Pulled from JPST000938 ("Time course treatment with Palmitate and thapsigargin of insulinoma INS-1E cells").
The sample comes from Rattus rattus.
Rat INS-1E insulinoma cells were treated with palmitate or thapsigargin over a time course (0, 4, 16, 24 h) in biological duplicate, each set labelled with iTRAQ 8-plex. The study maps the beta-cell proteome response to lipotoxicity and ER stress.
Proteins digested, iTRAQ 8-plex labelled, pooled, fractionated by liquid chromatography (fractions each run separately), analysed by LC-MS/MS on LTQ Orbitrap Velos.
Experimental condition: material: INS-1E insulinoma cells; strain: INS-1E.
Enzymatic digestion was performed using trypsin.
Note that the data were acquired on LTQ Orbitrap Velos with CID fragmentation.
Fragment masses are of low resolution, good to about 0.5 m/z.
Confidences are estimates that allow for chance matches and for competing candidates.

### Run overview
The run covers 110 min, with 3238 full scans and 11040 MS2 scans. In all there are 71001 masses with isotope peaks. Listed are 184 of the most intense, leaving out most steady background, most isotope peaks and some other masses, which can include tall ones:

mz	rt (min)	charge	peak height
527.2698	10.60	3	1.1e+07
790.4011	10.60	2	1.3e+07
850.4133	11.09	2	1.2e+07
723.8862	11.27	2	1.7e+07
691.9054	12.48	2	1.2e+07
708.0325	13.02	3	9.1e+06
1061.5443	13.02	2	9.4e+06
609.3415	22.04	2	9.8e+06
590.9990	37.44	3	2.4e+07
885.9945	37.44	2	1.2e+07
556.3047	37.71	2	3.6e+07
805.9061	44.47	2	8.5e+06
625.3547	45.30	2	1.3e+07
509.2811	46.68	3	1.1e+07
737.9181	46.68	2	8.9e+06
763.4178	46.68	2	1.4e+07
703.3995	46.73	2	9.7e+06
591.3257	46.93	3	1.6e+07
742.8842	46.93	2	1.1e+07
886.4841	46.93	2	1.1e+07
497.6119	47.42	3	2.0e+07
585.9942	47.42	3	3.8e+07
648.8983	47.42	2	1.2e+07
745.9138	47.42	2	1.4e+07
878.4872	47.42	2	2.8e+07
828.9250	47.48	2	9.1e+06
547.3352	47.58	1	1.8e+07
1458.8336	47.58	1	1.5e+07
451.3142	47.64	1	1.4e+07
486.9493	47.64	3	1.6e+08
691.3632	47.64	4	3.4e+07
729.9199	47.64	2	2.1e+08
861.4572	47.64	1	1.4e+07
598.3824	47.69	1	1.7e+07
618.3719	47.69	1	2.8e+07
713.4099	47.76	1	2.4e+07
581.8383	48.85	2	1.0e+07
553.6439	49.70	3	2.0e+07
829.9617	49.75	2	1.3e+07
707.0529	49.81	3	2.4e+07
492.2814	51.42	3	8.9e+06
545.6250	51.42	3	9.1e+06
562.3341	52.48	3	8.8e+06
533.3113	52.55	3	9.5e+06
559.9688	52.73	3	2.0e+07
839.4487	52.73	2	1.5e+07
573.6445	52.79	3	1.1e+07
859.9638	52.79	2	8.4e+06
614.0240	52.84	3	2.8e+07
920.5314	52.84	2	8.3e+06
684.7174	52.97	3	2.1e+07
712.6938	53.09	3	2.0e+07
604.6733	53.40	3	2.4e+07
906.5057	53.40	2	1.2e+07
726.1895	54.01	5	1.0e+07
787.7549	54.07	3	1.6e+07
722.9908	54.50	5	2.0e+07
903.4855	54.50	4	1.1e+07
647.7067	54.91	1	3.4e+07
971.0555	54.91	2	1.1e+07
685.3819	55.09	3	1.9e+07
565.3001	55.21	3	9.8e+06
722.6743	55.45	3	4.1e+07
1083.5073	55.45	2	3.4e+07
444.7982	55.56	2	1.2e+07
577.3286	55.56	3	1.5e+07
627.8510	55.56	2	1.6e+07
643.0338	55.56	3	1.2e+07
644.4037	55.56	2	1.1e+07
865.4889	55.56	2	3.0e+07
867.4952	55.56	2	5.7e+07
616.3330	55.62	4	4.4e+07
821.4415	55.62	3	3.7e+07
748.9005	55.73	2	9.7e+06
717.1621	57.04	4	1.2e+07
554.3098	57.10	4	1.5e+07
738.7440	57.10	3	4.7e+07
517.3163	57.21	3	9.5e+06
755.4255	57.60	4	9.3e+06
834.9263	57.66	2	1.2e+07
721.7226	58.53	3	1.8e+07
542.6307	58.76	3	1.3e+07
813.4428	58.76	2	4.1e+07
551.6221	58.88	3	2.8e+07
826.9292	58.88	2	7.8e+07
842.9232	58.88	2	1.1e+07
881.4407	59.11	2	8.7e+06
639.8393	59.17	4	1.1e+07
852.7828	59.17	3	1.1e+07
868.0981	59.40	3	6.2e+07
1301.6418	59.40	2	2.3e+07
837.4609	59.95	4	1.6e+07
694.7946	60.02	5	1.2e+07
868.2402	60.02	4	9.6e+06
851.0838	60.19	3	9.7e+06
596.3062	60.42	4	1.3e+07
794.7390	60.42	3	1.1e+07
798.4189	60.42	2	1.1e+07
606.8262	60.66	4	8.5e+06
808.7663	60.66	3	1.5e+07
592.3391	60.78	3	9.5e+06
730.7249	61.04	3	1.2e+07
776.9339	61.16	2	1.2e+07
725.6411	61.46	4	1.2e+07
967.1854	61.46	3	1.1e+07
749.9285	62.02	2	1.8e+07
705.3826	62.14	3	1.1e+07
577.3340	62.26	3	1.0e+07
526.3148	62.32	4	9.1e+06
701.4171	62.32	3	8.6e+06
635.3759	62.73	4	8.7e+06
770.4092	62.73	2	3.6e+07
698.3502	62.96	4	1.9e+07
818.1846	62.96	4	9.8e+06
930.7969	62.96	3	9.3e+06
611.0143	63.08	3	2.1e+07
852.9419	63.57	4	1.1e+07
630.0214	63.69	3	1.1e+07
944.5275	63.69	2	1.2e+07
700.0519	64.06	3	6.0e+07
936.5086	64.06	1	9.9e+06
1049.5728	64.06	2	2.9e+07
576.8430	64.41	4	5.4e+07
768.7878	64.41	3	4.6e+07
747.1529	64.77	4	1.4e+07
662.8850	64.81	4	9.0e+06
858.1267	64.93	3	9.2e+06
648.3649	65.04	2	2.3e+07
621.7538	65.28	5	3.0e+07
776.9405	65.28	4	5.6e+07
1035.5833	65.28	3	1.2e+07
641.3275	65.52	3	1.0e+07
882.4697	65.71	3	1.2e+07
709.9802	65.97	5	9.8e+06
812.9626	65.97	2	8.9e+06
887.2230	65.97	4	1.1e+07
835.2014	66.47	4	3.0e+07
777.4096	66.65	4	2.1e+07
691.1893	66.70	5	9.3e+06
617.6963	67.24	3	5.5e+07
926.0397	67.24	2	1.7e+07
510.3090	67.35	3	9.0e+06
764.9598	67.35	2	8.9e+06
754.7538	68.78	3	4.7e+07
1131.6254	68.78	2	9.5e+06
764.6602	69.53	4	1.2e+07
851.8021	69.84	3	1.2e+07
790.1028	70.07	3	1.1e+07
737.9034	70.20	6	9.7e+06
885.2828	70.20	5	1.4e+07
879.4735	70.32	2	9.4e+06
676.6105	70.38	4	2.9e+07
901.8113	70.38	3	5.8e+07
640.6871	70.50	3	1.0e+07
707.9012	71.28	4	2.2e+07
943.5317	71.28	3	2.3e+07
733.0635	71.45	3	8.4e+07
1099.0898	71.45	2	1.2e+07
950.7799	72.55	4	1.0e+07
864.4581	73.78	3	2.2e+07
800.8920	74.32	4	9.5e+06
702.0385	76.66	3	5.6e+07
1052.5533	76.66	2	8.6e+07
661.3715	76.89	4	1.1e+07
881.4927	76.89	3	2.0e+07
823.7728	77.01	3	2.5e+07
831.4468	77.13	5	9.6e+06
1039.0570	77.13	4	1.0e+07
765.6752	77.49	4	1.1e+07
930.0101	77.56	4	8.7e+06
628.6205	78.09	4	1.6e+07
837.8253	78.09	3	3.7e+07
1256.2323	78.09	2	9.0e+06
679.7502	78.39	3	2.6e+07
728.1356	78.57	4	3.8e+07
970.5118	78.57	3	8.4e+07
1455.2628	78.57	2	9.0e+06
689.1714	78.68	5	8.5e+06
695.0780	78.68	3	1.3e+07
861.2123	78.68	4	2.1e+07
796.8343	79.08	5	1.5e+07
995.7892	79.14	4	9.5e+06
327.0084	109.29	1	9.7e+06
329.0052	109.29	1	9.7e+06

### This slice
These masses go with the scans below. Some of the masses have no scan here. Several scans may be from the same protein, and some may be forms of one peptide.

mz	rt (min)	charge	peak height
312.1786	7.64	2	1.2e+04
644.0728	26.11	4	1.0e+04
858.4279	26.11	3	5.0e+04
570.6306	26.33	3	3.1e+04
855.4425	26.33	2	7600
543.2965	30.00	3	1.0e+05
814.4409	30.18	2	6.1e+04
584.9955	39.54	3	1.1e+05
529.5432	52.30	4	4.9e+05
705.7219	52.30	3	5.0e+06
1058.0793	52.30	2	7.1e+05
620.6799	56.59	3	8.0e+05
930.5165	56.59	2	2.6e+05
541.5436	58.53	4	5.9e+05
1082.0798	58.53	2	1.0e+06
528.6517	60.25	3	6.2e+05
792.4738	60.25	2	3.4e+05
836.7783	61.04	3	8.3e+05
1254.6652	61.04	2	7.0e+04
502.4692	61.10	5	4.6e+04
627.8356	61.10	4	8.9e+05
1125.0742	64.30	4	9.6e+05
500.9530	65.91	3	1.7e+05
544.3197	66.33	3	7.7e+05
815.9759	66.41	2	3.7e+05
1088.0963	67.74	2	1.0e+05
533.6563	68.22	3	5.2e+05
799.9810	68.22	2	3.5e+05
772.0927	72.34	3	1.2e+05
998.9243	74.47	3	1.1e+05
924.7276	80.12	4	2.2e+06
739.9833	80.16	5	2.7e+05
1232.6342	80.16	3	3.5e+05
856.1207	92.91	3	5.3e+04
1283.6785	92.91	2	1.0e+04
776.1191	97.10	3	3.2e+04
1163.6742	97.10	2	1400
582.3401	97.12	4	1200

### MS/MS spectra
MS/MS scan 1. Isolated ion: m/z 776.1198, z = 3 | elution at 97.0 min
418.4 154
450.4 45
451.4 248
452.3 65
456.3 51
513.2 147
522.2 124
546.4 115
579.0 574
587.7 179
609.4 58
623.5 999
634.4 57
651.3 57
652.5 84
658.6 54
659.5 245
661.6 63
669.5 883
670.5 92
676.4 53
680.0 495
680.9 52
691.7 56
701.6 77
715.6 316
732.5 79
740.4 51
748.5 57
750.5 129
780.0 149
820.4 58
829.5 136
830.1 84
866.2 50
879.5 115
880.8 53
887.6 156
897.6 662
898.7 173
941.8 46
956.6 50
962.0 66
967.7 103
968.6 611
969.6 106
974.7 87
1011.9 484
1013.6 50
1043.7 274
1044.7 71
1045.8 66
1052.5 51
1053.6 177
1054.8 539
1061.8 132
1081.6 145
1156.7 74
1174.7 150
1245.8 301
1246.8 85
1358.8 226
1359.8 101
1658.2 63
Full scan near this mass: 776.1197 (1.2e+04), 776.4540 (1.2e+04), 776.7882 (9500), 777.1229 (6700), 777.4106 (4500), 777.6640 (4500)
Peaks accounted for:
- 956.6: y5
- 1174.7: y7 +AF
- 587.7: y7^2
- 1245.8: y8 +A
- 623.5: y8^2
- 1358.8: y9 +L
- 680.0: y9^2
- 715.6: y10^2 +A
- 830.1: y12^2 +QT
- 418.4: b1 +(+304.21)-L
- 897.6: b5
- 968.6: b6 +A
- 1081.6: b7 +L
- 1156.7: y7-H2O
- 579.0: y7-H2O^2
- 969.6: b6 isotope
- 1246.8: y8 isotope
- 1359.8: y9 isotope
Leading candidate: (+304.21)-LLHQTALAAFSDFK(+304.21)R
ID confidence: secure

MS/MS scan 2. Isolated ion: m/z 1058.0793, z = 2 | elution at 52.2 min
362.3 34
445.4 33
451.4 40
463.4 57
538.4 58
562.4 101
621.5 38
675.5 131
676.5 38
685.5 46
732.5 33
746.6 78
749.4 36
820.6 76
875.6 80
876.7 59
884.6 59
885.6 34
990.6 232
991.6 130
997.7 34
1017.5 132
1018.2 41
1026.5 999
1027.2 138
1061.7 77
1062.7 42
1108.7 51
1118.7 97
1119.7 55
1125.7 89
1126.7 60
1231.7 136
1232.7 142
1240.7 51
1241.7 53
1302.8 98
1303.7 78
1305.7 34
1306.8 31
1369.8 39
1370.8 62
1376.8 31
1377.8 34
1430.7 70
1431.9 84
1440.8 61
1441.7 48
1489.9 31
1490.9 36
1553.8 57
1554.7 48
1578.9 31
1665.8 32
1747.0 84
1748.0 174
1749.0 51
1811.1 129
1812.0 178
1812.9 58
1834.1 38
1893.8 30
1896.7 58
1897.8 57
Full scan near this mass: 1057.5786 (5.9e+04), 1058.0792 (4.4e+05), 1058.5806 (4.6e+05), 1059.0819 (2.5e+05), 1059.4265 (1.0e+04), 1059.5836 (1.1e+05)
Peaks accounted for:
- 451.4: y1 +K(+304.21)
- 538.4: y2 +S
- 884.6: y5 +AQM(+15.99)
- 997.7: y6 +L
- 1125.7: y7 +Q
- 1240.7: y8 +D
- 1369.8: y9 +E
- 1440.8: y10 +A
- 1553.8: y11 +L
- 362.3: b1 +(+304.21)-G
- 463.4: b2 +T
- 562.4: b3 +V
- 675.5: b4 +L
- 746.6: b5 +A
- 875.6: b6 +E
- 990.6: b7 +D
- 1118.7: b8 +Q
- 1231.7: b9 +L
- 1302.8: b10 +A
- 1430.7: b11 +Q
- 1108.7: y7-NH3
- 445.4: b2-H2O
- 676.5: b4 isotope
- 885.6: y5 isotope
- 991.6: b7 isotope
- 1119.7: b8 isotope
- 1126.7: y7 isotope
- 1303.7: b10 isotope
- 1441.7: y10 isotope
- 1554.7: y11 isotope
Leading candidate: (+304.21)-GTVLAEDQLAQM(+15.99)SK(+304.21)
ID confidence: secure

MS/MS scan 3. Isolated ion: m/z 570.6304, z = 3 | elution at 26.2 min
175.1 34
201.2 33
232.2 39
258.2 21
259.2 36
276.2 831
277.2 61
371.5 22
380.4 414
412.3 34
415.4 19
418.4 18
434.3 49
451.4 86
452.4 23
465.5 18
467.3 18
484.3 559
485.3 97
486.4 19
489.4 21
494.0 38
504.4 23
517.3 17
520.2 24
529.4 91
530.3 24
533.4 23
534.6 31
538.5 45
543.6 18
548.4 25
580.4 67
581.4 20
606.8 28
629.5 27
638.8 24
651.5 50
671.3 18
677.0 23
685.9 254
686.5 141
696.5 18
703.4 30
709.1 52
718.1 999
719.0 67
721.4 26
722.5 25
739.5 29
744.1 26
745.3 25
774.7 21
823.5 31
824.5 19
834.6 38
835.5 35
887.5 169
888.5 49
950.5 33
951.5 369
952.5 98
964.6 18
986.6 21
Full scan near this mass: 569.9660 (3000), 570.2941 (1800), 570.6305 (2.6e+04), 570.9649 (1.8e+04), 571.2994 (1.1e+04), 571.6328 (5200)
Peaks accounted for:
- 175.1: y1 +R
- 276.2: y2 +T
- 504.4: y4 +ID
- 380.4: y6^2 +VR
- 434.3: b1 +(+304.21)-E
- 739.5: b4 +M(+15.99)GT
- 951.5: b6 +PD
- 718.1: b10^2
- 258.2: y2-H2O
- 259.2: y2-NH3
- 721.4: b4-H2O
- 952.5: b6 isotope
Leading candidate: (+304.21)-EM(+15.99)GTPDVRIDTR
ID confidence: secure

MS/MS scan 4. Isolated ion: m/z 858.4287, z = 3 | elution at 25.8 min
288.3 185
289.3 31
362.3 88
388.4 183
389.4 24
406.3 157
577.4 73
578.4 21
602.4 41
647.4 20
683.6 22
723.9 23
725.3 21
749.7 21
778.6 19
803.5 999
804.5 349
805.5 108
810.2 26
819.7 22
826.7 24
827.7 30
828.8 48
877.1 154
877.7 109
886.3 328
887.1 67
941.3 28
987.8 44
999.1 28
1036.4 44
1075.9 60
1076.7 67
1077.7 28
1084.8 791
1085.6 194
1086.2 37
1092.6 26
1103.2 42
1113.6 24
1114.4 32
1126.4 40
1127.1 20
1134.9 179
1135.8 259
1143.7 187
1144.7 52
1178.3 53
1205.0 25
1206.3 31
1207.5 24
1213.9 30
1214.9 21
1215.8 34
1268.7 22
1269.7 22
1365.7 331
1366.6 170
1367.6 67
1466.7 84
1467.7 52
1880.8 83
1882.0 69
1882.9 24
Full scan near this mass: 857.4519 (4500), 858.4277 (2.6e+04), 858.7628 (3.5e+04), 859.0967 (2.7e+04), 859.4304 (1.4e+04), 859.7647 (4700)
Peaks accounted for:
- 288.3: y2 +LR
- 577.4: y5 +SSD
- 803.5: y7 +PE
- 1076.7: y10 +SAD
- 1084.8: y21^2
- 406.3: b1 +(+304.21)-T
- 749.7: b12^2
- 828.8: b14^2 +SA
- 886.3: b15^2 +D
- 999.1: b17^2 +PE
- 1086.2: b19^2 +SS
- 1143.7: b20^2 +D
- 819.7: b14-H2O^2
- 877.1: b15-H2O^2
- 1134.9: b20-H2O^2
- 578.4: y5 isotope
- 804.5: y7 isotope
- 1077.7: y10 isotope
Leading candidate: (+304.21)-TPPSTRPAAANESADPESSDLR
ID confidence: probable

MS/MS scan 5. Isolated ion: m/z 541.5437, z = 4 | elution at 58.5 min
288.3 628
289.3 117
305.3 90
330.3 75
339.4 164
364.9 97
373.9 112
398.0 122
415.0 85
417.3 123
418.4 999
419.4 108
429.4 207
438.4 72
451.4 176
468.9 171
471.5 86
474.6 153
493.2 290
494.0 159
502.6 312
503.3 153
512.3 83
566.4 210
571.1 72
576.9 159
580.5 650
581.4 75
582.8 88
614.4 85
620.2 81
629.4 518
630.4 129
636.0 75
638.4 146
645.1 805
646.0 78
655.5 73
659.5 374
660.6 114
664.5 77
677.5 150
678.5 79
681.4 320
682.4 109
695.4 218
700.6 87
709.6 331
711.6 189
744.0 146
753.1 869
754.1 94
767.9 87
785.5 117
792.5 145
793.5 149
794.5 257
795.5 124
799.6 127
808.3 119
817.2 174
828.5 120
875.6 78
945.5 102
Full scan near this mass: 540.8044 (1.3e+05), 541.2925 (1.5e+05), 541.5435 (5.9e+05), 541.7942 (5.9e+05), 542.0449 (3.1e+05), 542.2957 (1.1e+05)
Peaks accounted for:
- 288.3: y2 +IR
- 629.4: y5 +PED
- 580.5: y10^2
- 645.1: y11^2 +E
- 709.6: y12^2 +E
- 753.1: y13^2 +S
- 502.6: y13^3
- 418.4: b1 +(+304.21)-L
- 659.5: b3 +LQ
- 330.3: b3^2
- 875.6: b5 +SE
- 438.4: b5^2
- 711.6: b10^2
- 767.9: b11^2 +L
- 636.0: y11-H2O^2
- 419.4: b1 isotope
- 630.4: y5 isotope
- 660.6: b3 isotope
Leading candidate: (+304.21)-LLQSEESSSRLPEDIR
ID confidence: secure

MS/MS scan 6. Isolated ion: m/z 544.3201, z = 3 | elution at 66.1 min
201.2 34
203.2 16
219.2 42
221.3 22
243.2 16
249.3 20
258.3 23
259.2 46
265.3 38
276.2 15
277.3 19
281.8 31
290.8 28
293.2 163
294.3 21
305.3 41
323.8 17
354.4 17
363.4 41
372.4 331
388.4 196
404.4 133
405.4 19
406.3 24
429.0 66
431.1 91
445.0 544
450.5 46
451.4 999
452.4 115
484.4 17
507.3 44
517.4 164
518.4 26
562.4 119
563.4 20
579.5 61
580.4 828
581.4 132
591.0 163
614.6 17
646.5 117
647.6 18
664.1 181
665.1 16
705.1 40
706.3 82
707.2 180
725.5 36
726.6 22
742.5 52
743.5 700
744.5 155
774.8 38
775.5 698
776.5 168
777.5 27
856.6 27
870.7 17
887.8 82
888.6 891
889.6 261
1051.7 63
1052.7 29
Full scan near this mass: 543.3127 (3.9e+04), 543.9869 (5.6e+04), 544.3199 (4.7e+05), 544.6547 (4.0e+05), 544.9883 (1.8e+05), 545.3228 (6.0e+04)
Peaks accounted for:
- 451.4: y1 +K(+304.21)
- 580.4: y2 +E
- 290.8: y2^2
- 743.5: y3 +Y
- 372.4: y3^2
- 856.6: y4 +I
- 429.0: y4^2
- 404.4: b1 +(+304.21)-V
- 646.5: b3 +IE
- 775.5: b4 +E
- 388.4: b4^2
- 888.6: b5 +I
- 445.0: b5^2
- 1051.7: b6 +Y
- 591.0: b7^2 +E
- 562.4: y2-H2O
- 725.5: y3-H2O
- 517.4: b2 or b6-H2O^2
- 405.4: b1 isotope
- 452.4: y1 isotope
- 563.4: y2-H2O isotope
- 581.4: y2 isotope
- 647.6: b3 isotope
- 726.6: y3-H2O isotope
- 744.5: y3 isotope
- 776.5: b4 isotope
- 889.6: b5 isotope
- 1052.7: b6 isotope
Leading candidate: (+304.21)-VIEEIYEK(+304.21)
ID confidence: secure

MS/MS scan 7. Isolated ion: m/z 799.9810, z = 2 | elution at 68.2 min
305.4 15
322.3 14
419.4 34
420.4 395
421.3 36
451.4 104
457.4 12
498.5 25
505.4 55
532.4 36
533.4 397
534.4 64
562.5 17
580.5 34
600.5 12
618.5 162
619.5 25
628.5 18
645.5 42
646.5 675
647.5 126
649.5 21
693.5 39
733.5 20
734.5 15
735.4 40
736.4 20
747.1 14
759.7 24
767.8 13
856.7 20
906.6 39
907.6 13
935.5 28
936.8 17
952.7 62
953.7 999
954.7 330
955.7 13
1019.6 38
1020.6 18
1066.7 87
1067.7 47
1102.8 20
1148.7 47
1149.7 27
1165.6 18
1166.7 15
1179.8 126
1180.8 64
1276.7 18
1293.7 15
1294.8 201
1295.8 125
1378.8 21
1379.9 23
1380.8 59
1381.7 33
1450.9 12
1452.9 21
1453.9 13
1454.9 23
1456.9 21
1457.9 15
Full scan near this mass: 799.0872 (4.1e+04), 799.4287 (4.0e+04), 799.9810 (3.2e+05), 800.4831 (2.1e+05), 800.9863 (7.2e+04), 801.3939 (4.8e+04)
Peaks accounted for:
- 451.4: y1 +K(+304.21)
- 580.5: y2 +E
- 693.5: y3 +L
- 953.7: y5 +PY
- 1066.7: y6 +I
- 1179.8: y7 +L
- 420.4: b1 +(+304.21)-D
- 533.4: b2 +L
- 646.5: b3 +I
- 906.6: b5 +PY
- 1019.6: b6 +L
- 1148.7: b7 +E
- 628.5: b3-H2O
- 505.4: a2
- 618.5: a3
- 421.3: b1 isotope
- 534.4: b2 isotope
- 647.5: b3 isotope
- 907.6: b5 isotope
- 954.7: y5 isotope
- 1020.6: b6 isotope
- 1067.7: y6 isotope
- 1149.7: b7 isotope
- 1180.8: y7 isotope
Leading candidate: (+304.21)-DLIPYLEK(+304.21)
ID confidence: secure

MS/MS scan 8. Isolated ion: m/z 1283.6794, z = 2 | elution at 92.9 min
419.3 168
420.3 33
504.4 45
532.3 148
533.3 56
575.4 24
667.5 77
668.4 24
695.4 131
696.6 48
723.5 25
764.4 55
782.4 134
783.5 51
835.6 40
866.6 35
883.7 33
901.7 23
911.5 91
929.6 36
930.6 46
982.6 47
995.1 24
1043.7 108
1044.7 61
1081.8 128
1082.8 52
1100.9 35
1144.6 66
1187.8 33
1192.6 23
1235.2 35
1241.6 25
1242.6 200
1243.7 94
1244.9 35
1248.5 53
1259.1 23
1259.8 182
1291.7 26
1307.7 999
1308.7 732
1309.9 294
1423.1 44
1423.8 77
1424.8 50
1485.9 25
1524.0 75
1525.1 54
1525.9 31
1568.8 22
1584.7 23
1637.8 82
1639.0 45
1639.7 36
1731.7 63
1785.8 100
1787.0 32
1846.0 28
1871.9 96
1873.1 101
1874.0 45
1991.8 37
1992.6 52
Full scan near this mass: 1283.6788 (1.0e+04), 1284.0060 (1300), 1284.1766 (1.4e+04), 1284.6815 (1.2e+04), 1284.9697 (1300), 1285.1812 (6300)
Peaks accounted for:
- 575.4: y5
- 835.6: y7 +LF
- 982.6: y8 +F
- 1081.8: y9 +V
- 1307.7: y11 +PE
- 1524.0: y13 +TD
- 1637.8: y14 +N
- 1871.9: y16 +SF
- 419.3: b1 +(+304.21)-N
- 532.3: b2 +I
- 695.4: b3 +Y
- 782.4: b4 +S
- 929.6: b5 +F
- 1043.7: b6 +N
- 1144.6: b7 +T
- 1259.8: b8 +D
- 1485.9: b10 +PE
- 1584.7: b11 +V
- 1731.7: b12 +F
- 1991.8: b14 +LF
- 1192.6: y10-H2O
- 764.4: b4-H2O
- 911.5: b5-H2O
- 1241.6: b8-H2O
- 1242.6: b8-NH3
- 504.4: a2
- 667.5: a3
- 901.7: a5
- 420.3: b1 isotope
- 533.3: b2 isotope
- 696.6: b3 isotope
- 783.5: b4 isotope
- 1044.7: b6 isotope
- 1082.8: y9 isotope
- 1243.7: b8-NH3 isotope
- 1308.7: y11 isotope
- 1525.1: y13 isotope
- 1639.0: y14 isotope
- 1873.1: y16 isotope
Leading candidate: (+304.21)-NIYSFNTDPEVFLFLVSTR
ID confidence: secure

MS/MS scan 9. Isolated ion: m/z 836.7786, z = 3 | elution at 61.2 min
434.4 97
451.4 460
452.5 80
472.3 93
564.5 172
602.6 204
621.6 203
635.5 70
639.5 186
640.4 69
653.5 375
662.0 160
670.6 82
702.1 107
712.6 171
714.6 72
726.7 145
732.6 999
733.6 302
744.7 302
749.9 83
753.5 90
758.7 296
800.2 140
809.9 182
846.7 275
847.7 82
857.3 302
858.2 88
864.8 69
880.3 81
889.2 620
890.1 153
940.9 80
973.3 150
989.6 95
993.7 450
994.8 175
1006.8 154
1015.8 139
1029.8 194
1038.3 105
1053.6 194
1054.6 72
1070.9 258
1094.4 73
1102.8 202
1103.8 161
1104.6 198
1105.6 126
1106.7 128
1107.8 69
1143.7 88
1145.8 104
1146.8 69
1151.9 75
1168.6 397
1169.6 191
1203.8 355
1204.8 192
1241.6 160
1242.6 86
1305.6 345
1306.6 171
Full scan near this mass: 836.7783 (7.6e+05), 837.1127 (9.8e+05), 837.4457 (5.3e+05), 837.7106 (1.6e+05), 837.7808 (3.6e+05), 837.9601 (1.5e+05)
Peaks accounted for:
- 451.4: y1 +K(+304.21)
- 564.5: y2 +I
- 635.5: y3 +A
- 732.6: y4 +P
- 846.7: y5 +N
- 993.7: y6 +F
- 1106.7: y7 +I
- 1203.8: y8 +P
- 602.6: y8^2
- 1038.3: y15^2
- 434.4: b1 +(+304.21)-E
- 1053.6: b6
- 1168.6: b7 +D
- 1305.6: b8 +H
- 653.5: b8^2
- 702.1: b9^2 +P
- 758.7: b10^2 +I
- 889.2: b12^2 +FN
- 973.3: b14^2 +PA
- 1029.8: b15^2 +I
- 714.6: y4-H2O
- 880.3: b12-H2O^2
- 452.5: y1 isotope
- 733.6: y4 isotope
- 847.7: y5 isotope
- 994.8: y6 isotope
- 1054.6: b6 isotope
- 1107.8: y7 isotope
- 1169.6: b7 isotope
- 1204.8: y8 isotope
- 1306.6: b8 isotope
Leading candidate: (+304.21)-EM(+15.99)ETLEDHPIFNPAIK(+304.21)
ID confidence: secure

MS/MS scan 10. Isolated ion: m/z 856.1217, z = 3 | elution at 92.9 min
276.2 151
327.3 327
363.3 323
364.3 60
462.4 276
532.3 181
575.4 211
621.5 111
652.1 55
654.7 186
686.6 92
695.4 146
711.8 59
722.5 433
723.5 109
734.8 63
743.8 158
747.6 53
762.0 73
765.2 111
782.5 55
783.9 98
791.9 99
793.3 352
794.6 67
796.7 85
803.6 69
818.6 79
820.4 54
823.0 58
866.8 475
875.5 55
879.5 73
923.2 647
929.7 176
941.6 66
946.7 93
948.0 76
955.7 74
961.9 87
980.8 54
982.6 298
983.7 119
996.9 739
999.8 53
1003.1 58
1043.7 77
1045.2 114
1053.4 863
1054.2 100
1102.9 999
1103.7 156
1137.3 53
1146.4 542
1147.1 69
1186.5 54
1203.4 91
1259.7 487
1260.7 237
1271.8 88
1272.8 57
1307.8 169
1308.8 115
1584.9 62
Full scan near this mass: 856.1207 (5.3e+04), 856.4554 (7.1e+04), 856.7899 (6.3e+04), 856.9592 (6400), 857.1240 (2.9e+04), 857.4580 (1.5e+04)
The same neutral mass as scan 8, at another charge and at about the same time. Recurring here: scan 8's b3, b4, b6, b8, b11, y5, y8 and y11.
Peaks accounted for:
- 276.2: y2 +TR
- 363.3: y3 +S
- 462.4: y4 +V
- 575.4: y5 +L
- 722.5: y6 +F
- 982.6: y8 +FL
- 1307.8: y11 +PEV
- 654.7: y11^2
- 532.3: b2 +(+304.21)-NI
- 695.4: b3 +Y
- 782.5: b4 +S
- 1043.7: b6 +FN
- 1259.7: b8 +TD
- 743.8: b10^2 +PE
- 1584.9: b11 +V
- 793.3: b11^2
- 866.8: b12^2 +F
- 923.2: b13^2 +L
- 996.9: b14^2 +F
- 1053.4: b15^2 +L
- 1102.9: b16^2 +V
- 1146.4: b17^2 +S
- 818.6: y7-NH3
- 783.9: b11-H2O^2
- 1137.3: b17-H2O^2
- 364.3: y3 isotope
- 723.5: y6 isotope
- 983.7: y8 isotope
- 1260.7: b8 isotope
- 1308.8: y11 isotope
Leading candidate: (+304.21)-NIYSFNTDPEVFLFLVSTR
ID confidence: secure

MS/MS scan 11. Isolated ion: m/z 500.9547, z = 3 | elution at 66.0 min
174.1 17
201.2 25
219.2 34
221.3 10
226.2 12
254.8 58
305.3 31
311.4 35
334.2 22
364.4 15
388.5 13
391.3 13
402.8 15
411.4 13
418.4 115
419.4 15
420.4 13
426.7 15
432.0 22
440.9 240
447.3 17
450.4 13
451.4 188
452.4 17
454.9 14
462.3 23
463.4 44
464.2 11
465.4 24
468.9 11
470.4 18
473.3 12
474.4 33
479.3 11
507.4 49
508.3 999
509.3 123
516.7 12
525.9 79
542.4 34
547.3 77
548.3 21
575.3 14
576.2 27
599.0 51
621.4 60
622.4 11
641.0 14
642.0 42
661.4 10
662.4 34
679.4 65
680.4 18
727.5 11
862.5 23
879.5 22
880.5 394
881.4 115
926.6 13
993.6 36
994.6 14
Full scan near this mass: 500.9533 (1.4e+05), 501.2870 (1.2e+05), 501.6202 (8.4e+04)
Peaks accounted for:
- 451.4: y1 +K(+304.21)
- 508.3: y2 +G
- 254.8: y2^2
- 621.4: y3 +L
- 311.4: y3^2
- 880.5: b4
- 440.9: b4^2
- 993.6: b5 +L
- 862.5: b4-H2O
- 542.4: a2
- 452.4: y1 isotope
- 509.3: y2 isotope
- 622.4: y3 isotope
- 881.4: b4 isotope
- 994.6: b5 isotope
Leading candidate: (+304.21)-QHM(+15.99)YLGK(+304.21)
ID confidence: favoured

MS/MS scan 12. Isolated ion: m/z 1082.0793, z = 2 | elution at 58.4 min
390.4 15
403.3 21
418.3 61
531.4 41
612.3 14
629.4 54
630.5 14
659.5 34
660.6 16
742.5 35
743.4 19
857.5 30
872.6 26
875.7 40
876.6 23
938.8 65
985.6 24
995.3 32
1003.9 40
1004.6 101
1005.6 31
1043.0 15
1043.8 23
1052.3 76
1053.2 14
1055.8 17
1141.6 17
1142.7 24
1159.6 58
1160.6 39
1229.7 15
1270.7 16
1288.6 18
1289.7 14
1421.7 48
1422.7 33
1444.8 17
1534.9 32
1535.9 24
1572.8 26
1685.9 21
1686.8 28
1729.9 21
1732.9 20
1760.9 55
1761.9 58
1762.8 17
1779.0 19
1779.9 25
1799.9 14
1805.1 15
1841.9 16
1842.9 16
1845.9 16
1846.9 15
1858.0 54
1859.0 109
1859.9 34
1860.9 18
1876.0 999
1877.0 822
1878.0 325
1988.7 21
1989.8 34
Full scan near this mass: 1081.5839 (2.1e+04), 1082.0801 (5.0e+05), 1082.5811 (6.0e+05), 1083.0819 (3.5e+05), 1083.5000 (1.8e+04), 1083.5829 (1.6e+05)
Same neutral mass as scan 5, in a different charge state and at about the same time. Shared peaks include that scan's b1, b3, b5 and y5.
Peaks accounted for:
- 403.3: y3 +DIR
- 629.4: y5 +PE
- 742.5: y6 +L
- 985.6: y8 +SR
- 1159.6: y10 +SS
- 418.3: b1 +(+304.21)-L
- 531.4: b2 +L
- 659.5: b3 +Q
- 875.7: b5 +SE
- 1004.6: b6 +E
- 1421.7: b10
- 1534.9: b11 +L
- 1760.9: b13 +PE
- 1876.0: b14 +D
- 1141.6: y10-H2O
- 1142.7: y10-NH3
- 1270.7: y11-H2O
- 857.5: b5-H2O
- 1858.0: b14-H2O
- 1859.0: b14-NH3
- 390.4: a1
- 630.5: y5 isotope
- 660.6: b3 isotope
- 743.4: y6 isotope
- 876.6: b5 isotope
- 1005.6: b6 isotope
- 1422.7: b10 isotope
- 1535.9: b11 isotope
- 1761.9: b13 isotope
- 1859.9: b14-NH3 isotope
- 1877.0: b14 isotope
Leading candidate: (+304.21)-LLQSEESSSRLPEDIR
ID confidence: secure

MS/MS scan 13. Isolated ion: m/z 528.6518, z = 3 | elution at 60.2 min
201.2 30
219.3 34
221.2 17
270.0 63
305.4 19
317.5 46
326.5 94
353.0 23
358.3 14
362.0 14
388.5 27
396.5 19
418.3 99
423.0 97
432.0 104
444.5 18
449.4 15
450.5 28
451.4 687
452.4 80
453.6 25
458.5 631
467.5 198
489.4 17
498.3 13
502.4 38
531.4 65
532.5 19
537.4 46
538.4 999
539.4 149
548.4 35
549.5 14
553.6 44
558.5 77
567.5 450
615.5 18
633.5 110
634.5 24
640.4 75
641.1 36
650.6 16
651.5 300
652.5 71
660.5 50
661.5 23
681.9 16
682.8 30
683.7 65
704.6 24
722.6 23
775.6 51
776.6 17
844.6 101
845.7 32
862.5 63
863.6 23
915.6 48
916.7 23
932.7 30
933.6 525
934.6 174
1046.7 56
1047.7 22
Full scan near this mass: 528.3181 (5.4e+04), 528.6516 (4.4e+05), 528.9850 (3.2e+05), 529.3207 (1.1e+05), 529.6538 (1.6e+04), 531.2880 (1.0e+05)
Peaks accounted for:
- 451.4: y1 +K(+304.21)
- 538.4: y2 +S
- 651.5: y3 +L
- 326.5: y3^2
- 722.6: y4 +A
- 418.3: b1 +(+304.21)-L
- 531.4: b2 +L
- 660.5: b3 +E
- 775.6: b4 +D
- 388.5: b4^2
- 862.5: b5 +S
- 432.0: b5^2
- 933.6: b6 +A
- 467.5: b6^2
- 1046.7: b7 +L
- 567.5: b8^2 +S
- 633.5: y3-H2O
- 704.6: y4-H2O
- 844.6: b5-H2O
- 423.0: b5-H2O^2
- 915.6: b6-H2O
- 458.5: b6-H2O^2
- 558.5: b8-H2O^2
- 452.4: y1 isotope
- 532.5: b2 isotope
- 539.4: y2 isotope
- 652.5: y3 isotope
- 661.5: b3 isotope
- 776.6: b4 isotope
- 845.7: b5-H2O isotope
- 863.6: b5 isotope
- 916.7: b6-H2O isotope
- 934.6: b6 isotope
- 1047.7: b7 isotope
Leading candidate: (+304.21)-LLEDSALSK(+304.21)
ID confidence: secure

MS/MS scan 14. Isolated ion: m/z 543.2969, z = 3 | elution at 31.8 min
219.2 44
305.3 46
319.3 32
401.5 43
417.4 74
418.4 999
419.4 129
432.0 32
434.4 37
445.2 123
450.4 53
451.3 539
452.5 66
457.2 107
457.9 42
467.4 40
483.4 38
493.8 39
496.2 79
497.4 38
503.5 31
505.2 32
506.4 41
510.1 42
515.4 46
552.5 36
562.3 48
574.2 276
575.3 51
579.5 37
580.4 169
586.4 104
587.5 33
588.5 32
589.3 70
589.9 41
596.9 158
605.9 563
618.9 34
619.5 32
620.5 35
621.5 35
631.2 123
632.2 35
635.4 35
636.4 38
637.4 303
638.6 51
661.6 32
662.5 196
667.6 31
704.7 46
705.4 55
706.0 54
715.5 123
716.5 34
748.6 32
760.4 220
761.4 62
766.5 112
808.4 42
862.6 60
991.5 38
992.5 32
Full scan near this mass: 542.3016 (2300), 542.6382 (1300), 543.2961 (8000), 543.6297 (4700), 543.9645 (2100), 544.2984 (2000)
Peaks accounted for:
- 451.3: y1 +K(+304.21)
- 580.4: y2 +E
- 637.4: y3 +G
- 766.5: y4 +E
- 457.2: y5^2 +M(+15.99)
- 605.9: y8^2 +PAE
- 418.4: b1 +(+304.21)-L
- 515.4: b2 +P
- 586.4: b3 +A
- 715.5: b4 +E
- 862.6: b5 +M(+15.99)
- 991.5: b6 +E
- 589.3: b8^2 +GE
- 434.4: y1-NH3
- 596.9: y8-H2O^2
- 497.4: b2-H2O
- 419.4: b1 isotope
- 452.5: y1 isotope
- 587.5: b3 isotope
- 638.6: y3 isotope
- 716.5: b4 isotope
Leading candidate: (+304.21)-LPAEM(+15.99)EGEK(+304.21)
ID confidence: secure

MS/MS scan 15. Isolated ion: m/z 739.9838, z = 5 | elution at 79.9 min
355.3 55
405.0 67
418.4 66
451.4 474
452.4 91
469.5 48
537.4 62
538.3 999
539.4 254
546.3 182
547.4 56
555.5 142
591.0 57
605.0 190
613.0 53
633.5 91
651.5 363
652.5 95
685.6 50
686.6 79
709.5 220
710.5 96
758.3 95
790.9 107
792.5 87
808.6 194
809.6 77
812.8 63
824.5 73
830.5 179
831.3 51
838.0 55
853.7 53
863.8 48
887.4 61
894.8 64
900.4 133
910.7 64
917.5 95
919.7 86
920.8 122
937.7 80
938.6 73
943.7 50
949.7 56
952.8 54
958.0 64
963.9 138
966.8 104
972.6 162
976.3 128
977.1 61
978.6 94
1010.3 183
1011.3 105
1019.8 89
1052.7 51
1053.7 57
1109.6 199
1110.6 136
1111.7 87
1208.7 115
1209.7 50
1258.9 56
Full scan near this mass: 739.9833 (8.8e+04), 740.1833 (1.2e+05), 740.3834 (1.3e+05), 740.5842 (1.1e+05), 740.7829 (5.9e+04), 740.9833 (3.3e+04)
Peaks accounted for:
- 451.4: y1 +K(+304.21)
- 538.3: y2 +S
- 651.5: y3 +L
- 591.0: y8^2
- 853.7: y13^2
- 830.5: y20^3
- 920.8: y23^3 +DGV
- 963.9: y24^3 +E
- 418.4: b1 +(+304.21)-L
- 546.3: b2 +Q
- 709.5: b3 +Y
- 808.6: b4 +V
- 937.7: b5 +E
- 1052.7: b6 +D
- 1109.6: b7 +G
- 555.5: b7^2
- 1208.7: b8 +V
- 605.0: b8^2
- 633.5: y3-H2O
- 943.7: b14-H2O^2
- 452.4: y1 isotope
- 539.4: y2 isotope
- 652.5: y3 isotope
- 710.5: b3 isotope
- 809.6: b4 isotope
- 1110.6: b7 isotope
- 1209.7: b8 isotope
Leading candidate: (+304.21)-LQYVEDGVYSM(+15.99)QVASASHTESLESLLSK(+304.21)
ID confidence: secure

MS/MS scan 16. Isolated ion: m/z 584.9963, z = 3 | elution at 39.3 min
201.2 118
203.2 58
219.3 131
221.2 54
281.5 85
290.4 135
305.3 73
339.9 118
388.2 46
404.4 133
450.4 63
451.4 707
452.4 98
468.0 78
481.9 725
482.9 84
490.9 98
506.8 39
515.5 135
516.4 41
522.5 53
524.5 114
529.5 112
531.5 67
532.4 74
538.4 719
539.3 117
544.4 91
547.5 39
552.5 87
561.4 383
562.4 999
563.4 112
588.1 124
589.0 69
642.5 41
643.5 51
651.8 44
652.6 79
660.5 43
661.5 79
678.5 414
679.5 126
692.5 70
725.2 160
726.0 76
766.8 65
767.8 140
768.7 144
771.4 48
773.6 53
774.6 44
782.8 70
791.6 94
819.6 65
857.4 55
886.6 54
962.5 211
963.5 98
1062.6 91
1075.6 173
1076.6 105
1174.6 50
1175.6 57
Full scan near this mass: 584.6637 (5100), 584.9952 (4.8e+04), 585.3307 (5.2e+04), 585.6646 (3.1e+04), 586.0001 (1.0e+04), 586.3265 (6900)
Peaks accounted for:
- 451.4: y1 +K(+304.21)
- 290.4: y2^2 +Q
- 678.5: y3 +V
- 404.4: y4^2 +E
- 782.8: y10^2
- 1075.6: b8
- 538.4: b8^2
- 1174.6: b9 +V
- 588.1: b9^2
- 561.4: y2-H2O
- 562.4: y2-NH3
- 661.5: y3-NH3
- 529.5: b8-H2O^2
- 452.4: y1 isotope
- 563.4: y2-NH3 isotope
- 679.5: y3 isotope
- 1076.6: b8 isotope
Leading candidate: (+42.01)-M(+15.99)NLM(+15.99)LIREVQK(+304.21)
ID confidence: uncertain

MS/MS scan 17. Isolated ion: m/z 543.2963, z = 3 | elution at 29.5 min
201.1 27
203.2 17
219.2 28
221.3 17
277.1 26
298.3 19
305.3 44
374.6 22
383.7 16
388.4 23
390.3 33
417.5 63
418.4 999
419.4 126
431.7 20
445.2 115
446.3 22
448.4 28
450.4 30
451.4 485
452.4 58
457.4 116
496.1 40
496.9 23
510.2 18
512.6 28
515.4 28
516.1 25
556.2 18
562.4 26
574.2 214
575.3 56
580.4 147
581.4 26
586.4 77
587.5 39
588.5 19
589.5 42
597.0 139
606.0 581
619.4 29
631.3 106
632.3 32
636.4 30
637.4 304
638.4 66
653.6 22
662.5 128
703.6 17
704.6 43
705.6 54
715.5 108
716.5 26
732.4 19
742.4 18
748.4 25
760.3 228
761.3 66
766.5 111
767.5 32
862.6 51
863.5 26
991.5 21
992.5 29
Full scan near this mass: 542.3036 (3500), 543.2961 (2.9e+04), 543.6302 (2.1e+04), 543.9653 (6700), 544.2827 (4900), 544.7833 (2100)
Same precursor as scan 14, but 2 min earlier. Shared peaks include that scan's b6, b8^2, y1, y2, y3, y4, y5^2 and y8^2.
Peaks accounted for:
- 451.4: y1 +K(+304.21)
- 580.4: y2 +E
- 637.4: y3 +G
- 766.5: y4 +E
- 457.4: y5^2 +M(+15.99)
- 606.0: y8^2 +PAE
- 418.4: b1 +(+304.21)-L
- 515.4: b2 +P
- 586.4: b3 +A
- 715.5: b4 +E
- 862.6: b5 +M(+15.99)
- 991.5: b6 +E
- 589.5: b8^2 +GE
- 562.4: y2-H2O
- 619.4: y3-H2O
- 748.4: y4-H2O
- 597.0: y8-H2O^2
- 390.3: a1
- 419.4: b1 isotope
- 452.4: y1 isotope
- 581.4: y2 isotope
- 587.5: b3 isotope
- 638.4: y3 isotope
- 716.5: b4 isotope
- 767.5: y4 isotope
- 863.5: b5 isotope
Leading candidate: (+304.21)-LPAEM(+15.99)EGEK(+304.21)
ID confidence: secure

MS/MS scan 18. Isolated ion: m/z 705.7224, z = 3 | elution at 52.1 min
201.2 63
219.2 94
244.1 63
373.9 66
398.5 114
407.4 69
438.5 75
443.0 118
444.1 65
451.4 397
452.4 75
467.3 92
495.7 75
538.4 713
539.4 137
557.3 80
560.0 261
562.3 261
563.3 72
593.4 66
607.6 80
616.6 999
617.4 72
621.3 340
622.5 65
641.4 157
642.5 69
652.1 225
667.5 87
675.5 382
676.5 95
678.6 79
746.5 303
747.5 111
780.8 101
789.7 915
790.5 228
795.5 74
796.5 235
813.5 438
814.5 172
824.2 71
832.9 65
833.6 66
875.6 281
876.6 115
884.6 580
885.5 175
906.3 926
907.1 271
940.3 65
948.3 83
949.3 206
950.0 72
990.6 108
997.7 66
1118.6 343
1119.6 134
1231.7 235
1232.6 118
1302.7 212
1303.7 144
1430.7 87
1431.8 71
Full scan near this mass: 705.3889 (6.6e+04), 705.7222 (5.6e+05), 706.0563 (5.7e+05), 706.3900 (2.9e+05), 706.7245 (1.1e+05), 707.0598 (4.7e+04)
Same neutral mass as scan 2, in a different charge state and at about the same time. The peaks in common include that scan's b8, b9, b10, b11, y1, y2, y5 and y6.
Peaks accounted for:
- 451.4: y1 +K(+304.21)
- 538.4: y2 +S
- 813.5: y4 +QM(+15.99)
- 407.4: y4^2
- 884.6: y5 +A
- 443.0: y5^2
- 997.7: y6 +L
- 562.3: b3 +(+304.21)-GTV
- 675.5: b4 +L
- 746.5: b5 +A
- 875.6: b6 +E
- 990.6: b7 +D
- 495.7: b7^2
- 1118.6: b8 +Q
- 560.0: b8^2
- 1231.7: b9 +L
- 616.6: b9^2
- 1302.7: b10 +A
- 652.1: b10^2
- 1430.7: b11 +Q
- 789.7: b12^2 +M(+15.99)
- 832.9: b13^2 +S
- 795.5: y4-H2O
- 796.5: y4-NH3
- 607.6: b9-H2O^2
- 824.2: b13-H2O^2
- 452.4: y1 isotope
- 539.4: y2 isotope
- 676.5: b4 isotope
- 747.5: b5 isotope
- 814.5: y4 isotope
- 876.6: b6 isotope
- 885.5: y5 isotope
- 1119.6: b8 isotope
- 1232.6: b9 isotope
- 1303.7: b10 isotope
- 1431.8: b11 isotope
Leading candidate: (+304.21)-GTVLAEDQLAQM(+15.99)SK(+304.21)
ID confidence: secure

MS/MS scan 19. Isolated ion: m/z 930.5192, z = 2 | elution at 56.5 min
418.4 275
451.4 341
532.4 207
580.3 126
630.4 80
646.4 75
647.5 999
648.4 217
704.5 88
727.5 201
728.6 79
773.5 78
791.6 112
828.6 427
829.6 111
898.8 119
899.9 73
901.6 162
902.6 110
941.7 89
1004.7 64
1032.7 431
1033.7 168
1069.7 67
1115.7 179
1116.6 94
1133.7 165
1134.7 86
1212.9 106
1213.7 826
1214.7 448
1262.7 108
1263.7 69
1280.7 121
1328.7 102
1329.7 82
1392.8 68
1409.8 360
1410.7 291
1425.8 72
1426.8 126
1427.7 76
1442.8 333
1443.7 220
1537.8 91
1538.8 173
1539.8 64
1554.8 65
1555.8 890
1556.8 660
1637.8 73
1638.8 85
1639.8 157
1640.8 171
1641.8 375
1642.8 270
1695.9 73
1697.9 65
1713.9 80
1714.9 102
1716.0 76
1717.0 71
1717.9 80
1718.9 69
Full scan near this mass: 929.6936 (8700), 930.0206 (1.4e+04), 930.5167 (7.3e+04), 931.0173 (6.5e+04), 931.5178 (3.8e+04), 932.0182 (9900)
Peaks accounted for:
- 451.4: y1 +K(+304.21)
- 580.3: y2 +E
- 727.5: y3 +F
- 828.6: y4 +T
- 941.7: y5 +I
- 1069.7: y6 +Q
- 1213.7: y8 +GS
- 1328.7: y9 +D
- 1442.8: y10 +N
- 418.4: b1 +(+304.21)-L
- 532.4: b2 +N
- 647.5: b3 +D
- 704.5: b4 +G
- 791.6: b5 +S
- 1032.7: b7 +QI
- 1133.7: b8 +T
- 1280.7: b9 +F
- 1409.8: b10 +E
- 1425.8: y10-NH3
- 630.4: b3-NH3
- 773.5: b5-H2O
- 901.6: b6-H2O
- 1115.7: b8-H2O
- 1262.7: b9-H2O
- 1392.8: b10-NH3
- 1004.7: a7
- 648.4: b3 isotope
- 728.6: y3 isotope
- 829.6: y4 isotope
- 1033.7: b7 isotope
- 1134.7: b8 isotope
- 1214.7: y8 isotope
- 1329.7: y9 isotope
- 1410.7: b10 isotope
- 1443.7: y10 isotope
Leading candidate: (+304.21)-LNDGSQITFEK(+304.21)
ID confidence: secure

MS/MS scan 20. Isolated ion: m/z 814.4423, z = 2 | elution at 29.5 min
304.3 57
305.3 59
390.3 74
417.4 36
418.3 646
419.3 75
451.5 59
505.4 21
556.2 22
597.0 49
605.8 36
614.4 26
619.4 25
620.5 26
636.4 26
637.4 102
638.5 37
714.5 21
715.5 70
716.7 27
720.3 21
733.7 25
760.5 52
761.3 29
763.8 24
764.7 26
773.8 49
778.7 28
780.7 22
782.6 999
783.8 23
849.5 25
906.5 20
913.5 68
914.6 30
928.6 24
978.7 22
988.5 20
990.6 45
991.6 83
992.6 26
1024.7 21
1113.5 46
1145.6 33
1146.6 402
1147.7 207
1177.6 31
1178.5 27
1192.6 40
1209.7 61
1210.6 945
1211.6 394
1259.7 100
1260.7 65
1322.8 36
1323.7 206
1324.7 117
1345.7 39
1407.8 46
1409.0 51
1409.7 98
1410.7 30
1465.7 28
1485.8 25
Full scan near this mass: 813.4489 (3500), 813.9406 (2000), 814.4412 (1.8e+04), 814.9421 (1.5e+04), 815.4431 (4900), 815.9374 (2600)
Same neutral mass as scan 14, at another charge, but 2 min earlier. Shared peaks include that scan's b1, b4, b6, y1 and y3.
Peaks accounted for:
- 451.5: y1 +K(+304.21)
- 637.4: y3 +GE
- 913.5: y5 +M(+15.99)E
- 1113.5: y7 +AE
- 1210.6: y8 +P
- 418.3: b1 +(+304.21)-L
- 715.5: b4 +PAE
- 991.6: b6 +M(+15.99)E
- 1177.6: b8 +GE
- 619.4: y3-H2O
- 620.5: y3-NH3
- 1192.6: y8-H2O
- 390.3: a1
- 419.3: b1 isotope
- 638.5: y3 isotope
- 914.6: y5 isotope
- 992.6: b6 isotope
- 1178.5: b8 isotope
- 1211.6: y8 isotope
Leading candidate: (+304.21)-LPAEM(+15.99)EGEK(+304.21)
ID confidence: secure

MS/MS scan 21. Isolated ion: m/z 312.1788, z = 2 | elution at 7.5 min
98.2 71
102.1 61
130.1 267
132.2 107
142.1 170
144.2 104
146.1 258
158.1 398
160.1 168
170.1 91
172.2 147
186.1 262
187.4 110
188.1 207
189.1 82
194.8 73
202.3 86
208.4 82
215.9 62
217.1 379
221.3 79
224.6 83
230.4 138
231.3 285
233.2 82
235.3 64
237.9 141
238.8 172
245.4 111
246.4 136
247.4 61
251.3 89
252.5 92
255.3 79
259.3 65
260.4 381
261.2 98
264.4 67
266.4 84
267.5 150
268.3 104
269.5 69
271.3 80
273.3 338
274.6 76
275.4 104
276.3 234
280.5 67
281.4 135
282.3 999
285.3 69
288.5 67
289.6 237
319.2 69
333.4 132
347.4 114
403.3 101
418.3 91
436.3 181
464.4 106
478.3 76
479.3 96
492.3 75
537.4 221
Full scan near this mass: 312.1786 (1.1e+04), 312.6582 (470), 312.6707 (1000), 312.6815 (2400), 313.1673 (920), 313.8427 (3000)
Peaks accounted for: nothing assigned
Leading candidate: unidentified

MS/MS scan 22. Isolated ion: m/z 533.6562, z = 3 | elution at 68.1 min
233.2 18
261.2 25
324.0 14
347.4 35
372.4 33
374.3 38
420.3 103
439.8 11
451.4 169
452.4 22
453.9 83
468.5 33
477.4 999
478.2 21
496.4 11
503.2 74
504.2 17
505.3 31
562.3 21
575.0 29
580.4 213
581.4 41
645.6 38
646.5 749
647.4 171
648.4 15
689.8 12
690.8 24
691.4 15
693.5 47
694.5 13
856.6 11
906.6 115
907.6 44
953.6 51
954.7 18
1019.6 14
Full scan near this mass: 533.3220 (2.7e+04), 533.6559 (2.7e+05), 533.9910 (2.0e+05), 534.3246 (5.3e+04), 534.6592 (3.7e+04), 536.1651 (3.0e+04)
Same neutral mass as scan 7, at another charge and at about the same time. Shared peaks include scan 7's b1, b3, b5, b6, y1, y2, y3 and y5.
Peaks accounted for:
- 451.4: y1 +K(+304.21)
- 580.4: y2 +E
- 693.5: y3 +L
- 347.4: y3^2
- 856.6: y4 +Y
- 953.6: y5 +P
- 477.4: y5^2
- 420.3: b1 +(+304.21)-D
- 646.5: b3 +LI
- 372.4: b4^2 +P
- 906.6: b5 +Y
- 453.9: b5^2
- 1019.6: b6 +L
- 575.0: b7^2 +E
- 562.3: y2-H2O
- 468.5: y5-H2O^2
- 505.3: a2
- 452.4: y1 isotope
- 647.4: b3 isotope
- 694.5: y3 isotope
- 907.6: b5 isotope
- 954.7: y5 isotope
Leading candidate: (+304.21)-DLIPYLEK(+304.21)
ID confidence: secure

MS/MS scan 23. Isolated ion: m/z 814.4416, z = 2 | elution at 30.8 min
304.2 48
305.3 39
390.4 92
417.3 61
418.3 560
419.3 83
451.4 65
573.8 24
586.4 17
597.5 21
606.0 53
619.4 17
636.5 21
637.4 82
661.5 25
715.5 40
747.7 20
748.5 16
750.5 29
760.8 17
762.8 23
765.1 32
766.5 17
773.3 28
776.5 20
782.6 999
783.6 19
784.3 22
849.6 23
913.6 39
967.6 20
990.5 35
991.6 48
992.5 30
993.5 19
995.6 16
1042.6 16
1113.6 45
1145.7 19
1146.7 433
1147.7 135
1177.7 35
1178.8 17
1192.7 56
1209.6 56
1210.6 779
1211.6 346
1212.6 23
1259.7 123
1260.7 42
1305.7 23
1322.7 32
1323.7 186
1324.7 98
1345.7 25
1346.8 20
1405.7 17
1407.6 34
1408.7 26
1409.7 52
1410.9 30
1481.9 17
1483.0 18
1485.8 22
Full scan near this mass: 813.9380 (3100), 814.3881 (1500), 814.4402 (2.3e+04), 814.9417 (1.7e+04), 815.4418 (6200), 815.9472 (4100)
The same neutral mass as scan 14, at another charge. The peaks in common include that scan's b1, b3, b4, b6, y1, y3 and y8^2.
Peaks accounted for:
- 451.4: y1 +K(+304.21)
- 637.4: y3 +GE
- 913.6: y5 +M(+15.99)E
- 1113.6: y7 +AE
- 1210.6: y8 +P
- 606.0: y8^2
- 418.3: b1 +(+304.21)-L
- 586.4: b3 +PA
- 715.5: b4 +E
- 991.6: b6 +M(+15.99)E
- 1177.7: b8 +GE
- 619.4: y3-H2O
- 1192.7: y8-H2O
- 390.4: a1
- 419.3: b1 isotope
- 992.5: b6 isotope
- 1178.8: b8 isotope
- 1211.6: y8 isotope
Leading candidate: (+304.21)-LPAEM(+15.99)EGEK(+304.21)
ID confidence: secure

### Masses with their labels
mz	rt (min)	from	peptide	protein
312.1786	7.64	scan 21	no label	-
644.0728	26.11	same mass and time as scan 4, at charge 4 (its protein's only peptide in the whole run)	(+304.21)-TPPSTRPAAANESADPESSDLR	Samhd1 (rests on one peptide)
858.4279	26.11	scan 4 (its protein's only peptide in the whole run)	(+304.21)-TPPSTRPAAANESADPESSDLR	Samhd1 (rests on one peptide)
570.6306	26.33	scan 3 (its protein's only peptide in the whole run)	(+304.21)-EM(+15.99)GTPDVRIDTR	Rpl31 (rests on one peptide)
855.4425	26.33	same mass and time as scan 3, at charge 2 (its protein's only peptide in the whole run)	(+304.21)-EM(+15.99)GTPDVRIDTR	Rpl31 (rests on one peptide)
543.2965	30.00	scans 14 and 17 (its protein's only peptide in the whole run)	(+304.21)-LPAEM(+15.99)EGEK(+304.21)	Thg1l (rests on one peptide)
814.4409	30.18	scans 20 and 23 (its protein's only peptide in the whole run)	(+304.21)-LPAEM(+15.99)EGEK(+304.21)	Thg1l (rests on one peptide)
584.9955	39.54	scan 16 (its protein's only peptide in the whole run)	(+42.01)-M(+15.99)NLM(+15.99)LIREVQK(+304.21) (uncertain)	Plrg1, if the peptide is right (rests on one peptide)
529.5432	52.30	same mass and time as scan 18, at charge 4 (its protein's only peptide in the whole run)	(+304.21)-GTVLAEDQLAQM(+15.99)SK(+304.21)	Snf8 (rests on one peptide)
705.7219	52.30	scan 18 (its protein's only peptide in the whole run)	(+304.21)-GTVLAEDQLAQM(+15.99)SK(+304.21)	Snf8 (rests on one peptide)
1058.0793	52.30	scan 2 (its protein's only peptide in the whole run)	(+304.21)-GTVLAEDQLAQM(+15.99)SK(+304.21)	Snf8 (rests on one peptide)
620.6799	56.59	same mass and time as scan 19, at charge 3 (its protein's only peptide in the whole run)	(+304.21)-LNDGSQITFEK(+304.21)	Aifm1 (rests on one peptide)
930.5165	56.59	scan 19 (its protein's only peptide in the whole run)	(+304.21)-LNDGSQITFEK(+304.21)	Aifm1 (rests on one peptide)
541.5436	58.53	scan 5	(+304.21)-LLQSEESSSRLPEDIR	Ckap4
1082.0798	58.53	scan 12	(+304.21)-LLQSEESSSRLPEDIR	Ckap4
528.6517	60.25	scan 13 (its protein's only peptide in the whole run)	(+304.21)-LLEDSALSK(+304.21)	Smarcd1 (rests on one peptide)
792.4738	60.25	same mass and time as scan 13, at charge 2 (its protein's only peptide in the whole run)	(+304.21)-LLEDSALSK(+304.21)	Smarcd1 (rests on one peptide)
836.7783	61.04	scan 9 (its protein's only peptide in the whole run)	(+304.21)-EM(+15.99)ETLEDHPIFNPAIK(+304.21)	Dhx29 (rests on one peptide)
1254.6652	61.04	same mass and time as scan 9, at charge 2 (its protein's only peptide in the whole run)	(+304.21)-EM(+15.99)ETLEDHPIFNPAIK(+304.21)	Dhx29 (rests on one peptide)
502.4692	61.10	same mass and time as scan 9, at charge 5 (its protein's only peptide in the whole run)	(+304.21)-EM(+15.99)ETLEDHPIFNPAIK(+304.21)	Dhx29 (rests on one peptide)
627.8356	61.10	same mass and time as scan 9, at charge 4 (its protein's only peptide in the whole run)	(+304.21)-EM(+15.99)ETLEDHPIFNPAIK(+304.21)	Dhx29 (rests on one peptide)
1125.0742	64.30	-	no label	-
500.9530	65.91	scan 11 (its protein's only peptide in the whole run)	(+304.21)-QHM(+15.99)YLGK(+304.21) (uncertain)	RCG44458 (A6I551), if the peptide is right (rests on one peptide)
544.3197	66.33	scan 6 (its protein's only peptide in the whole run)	(+304.21)-VIEEIYEK(+304.21)	Aqr (rests on one peptide)
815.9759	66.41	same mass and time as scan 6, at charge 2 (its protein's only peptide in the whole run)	(+304.21)-VIEEIYEK(+304.21)	Aqr (rests on one peptide)
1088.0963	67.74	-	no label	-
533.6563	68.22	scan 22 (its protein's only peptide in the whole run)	(+304.21)-DLIPYLEK(+304.21)	Snrnp200 (rests on one peptide)
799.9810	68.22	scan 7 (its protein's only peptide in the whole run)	(+304.21)-DLIPYLEK(+304.21)	Snrnp200 (rests on one peptide)
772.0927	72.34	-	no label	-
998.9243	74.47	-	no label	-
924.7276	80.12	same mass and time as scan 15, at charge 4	(+304.21)-LQYVEDGVYSM(+15.99)QVASASHTESLESLLSK(+304.21)	Ckap4
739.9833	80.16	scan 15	(+304.21)-LQYVEDGVYSM(+15.99)QVASASHTESLESLLSK(+304.21)	Ckap4
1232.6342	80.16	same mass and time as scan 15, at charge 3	(+304.21)-LQYVEDGVYSM(+15.99)QVASASHTESLESLLSK(+304.21)	Ckap4
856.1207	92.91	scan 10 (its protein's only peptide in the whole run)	(+304.21)-NIYSFNTDPEVFLFLVSTR	Hells (rests on one peptide)
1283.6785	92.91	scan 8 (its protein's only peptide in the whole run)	(+304.21)-NIYSFNTDPEVFLFLVSTR	Hells (rests on one peptide)
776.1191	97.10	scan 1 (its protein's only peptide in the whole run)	(+304.21)-LLHQTALAAFSDFK(+304.21)R	Fam43b (rests on one peptide)
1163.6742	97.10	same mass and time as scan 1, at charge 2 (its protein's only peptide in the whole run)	(+304.21)-LLHQTALAAFSDFK(+304.21)R	Fam43b (rests on one peptide)
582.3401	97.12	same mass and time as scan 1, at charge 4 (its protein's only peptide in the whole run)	(+304.21)-LLHQTALAAFSDFK(+304.21)R	Fam43b (rests on one peptide)

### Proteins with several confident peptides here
- Scans 5, 12 and 15: 2 peptides of Cytoskeleton-associated protein 4 (Ckap4, D3ZH41, Rattus norvegicus). These scans cover residues 336-351 and 393-420 of its 575 residues.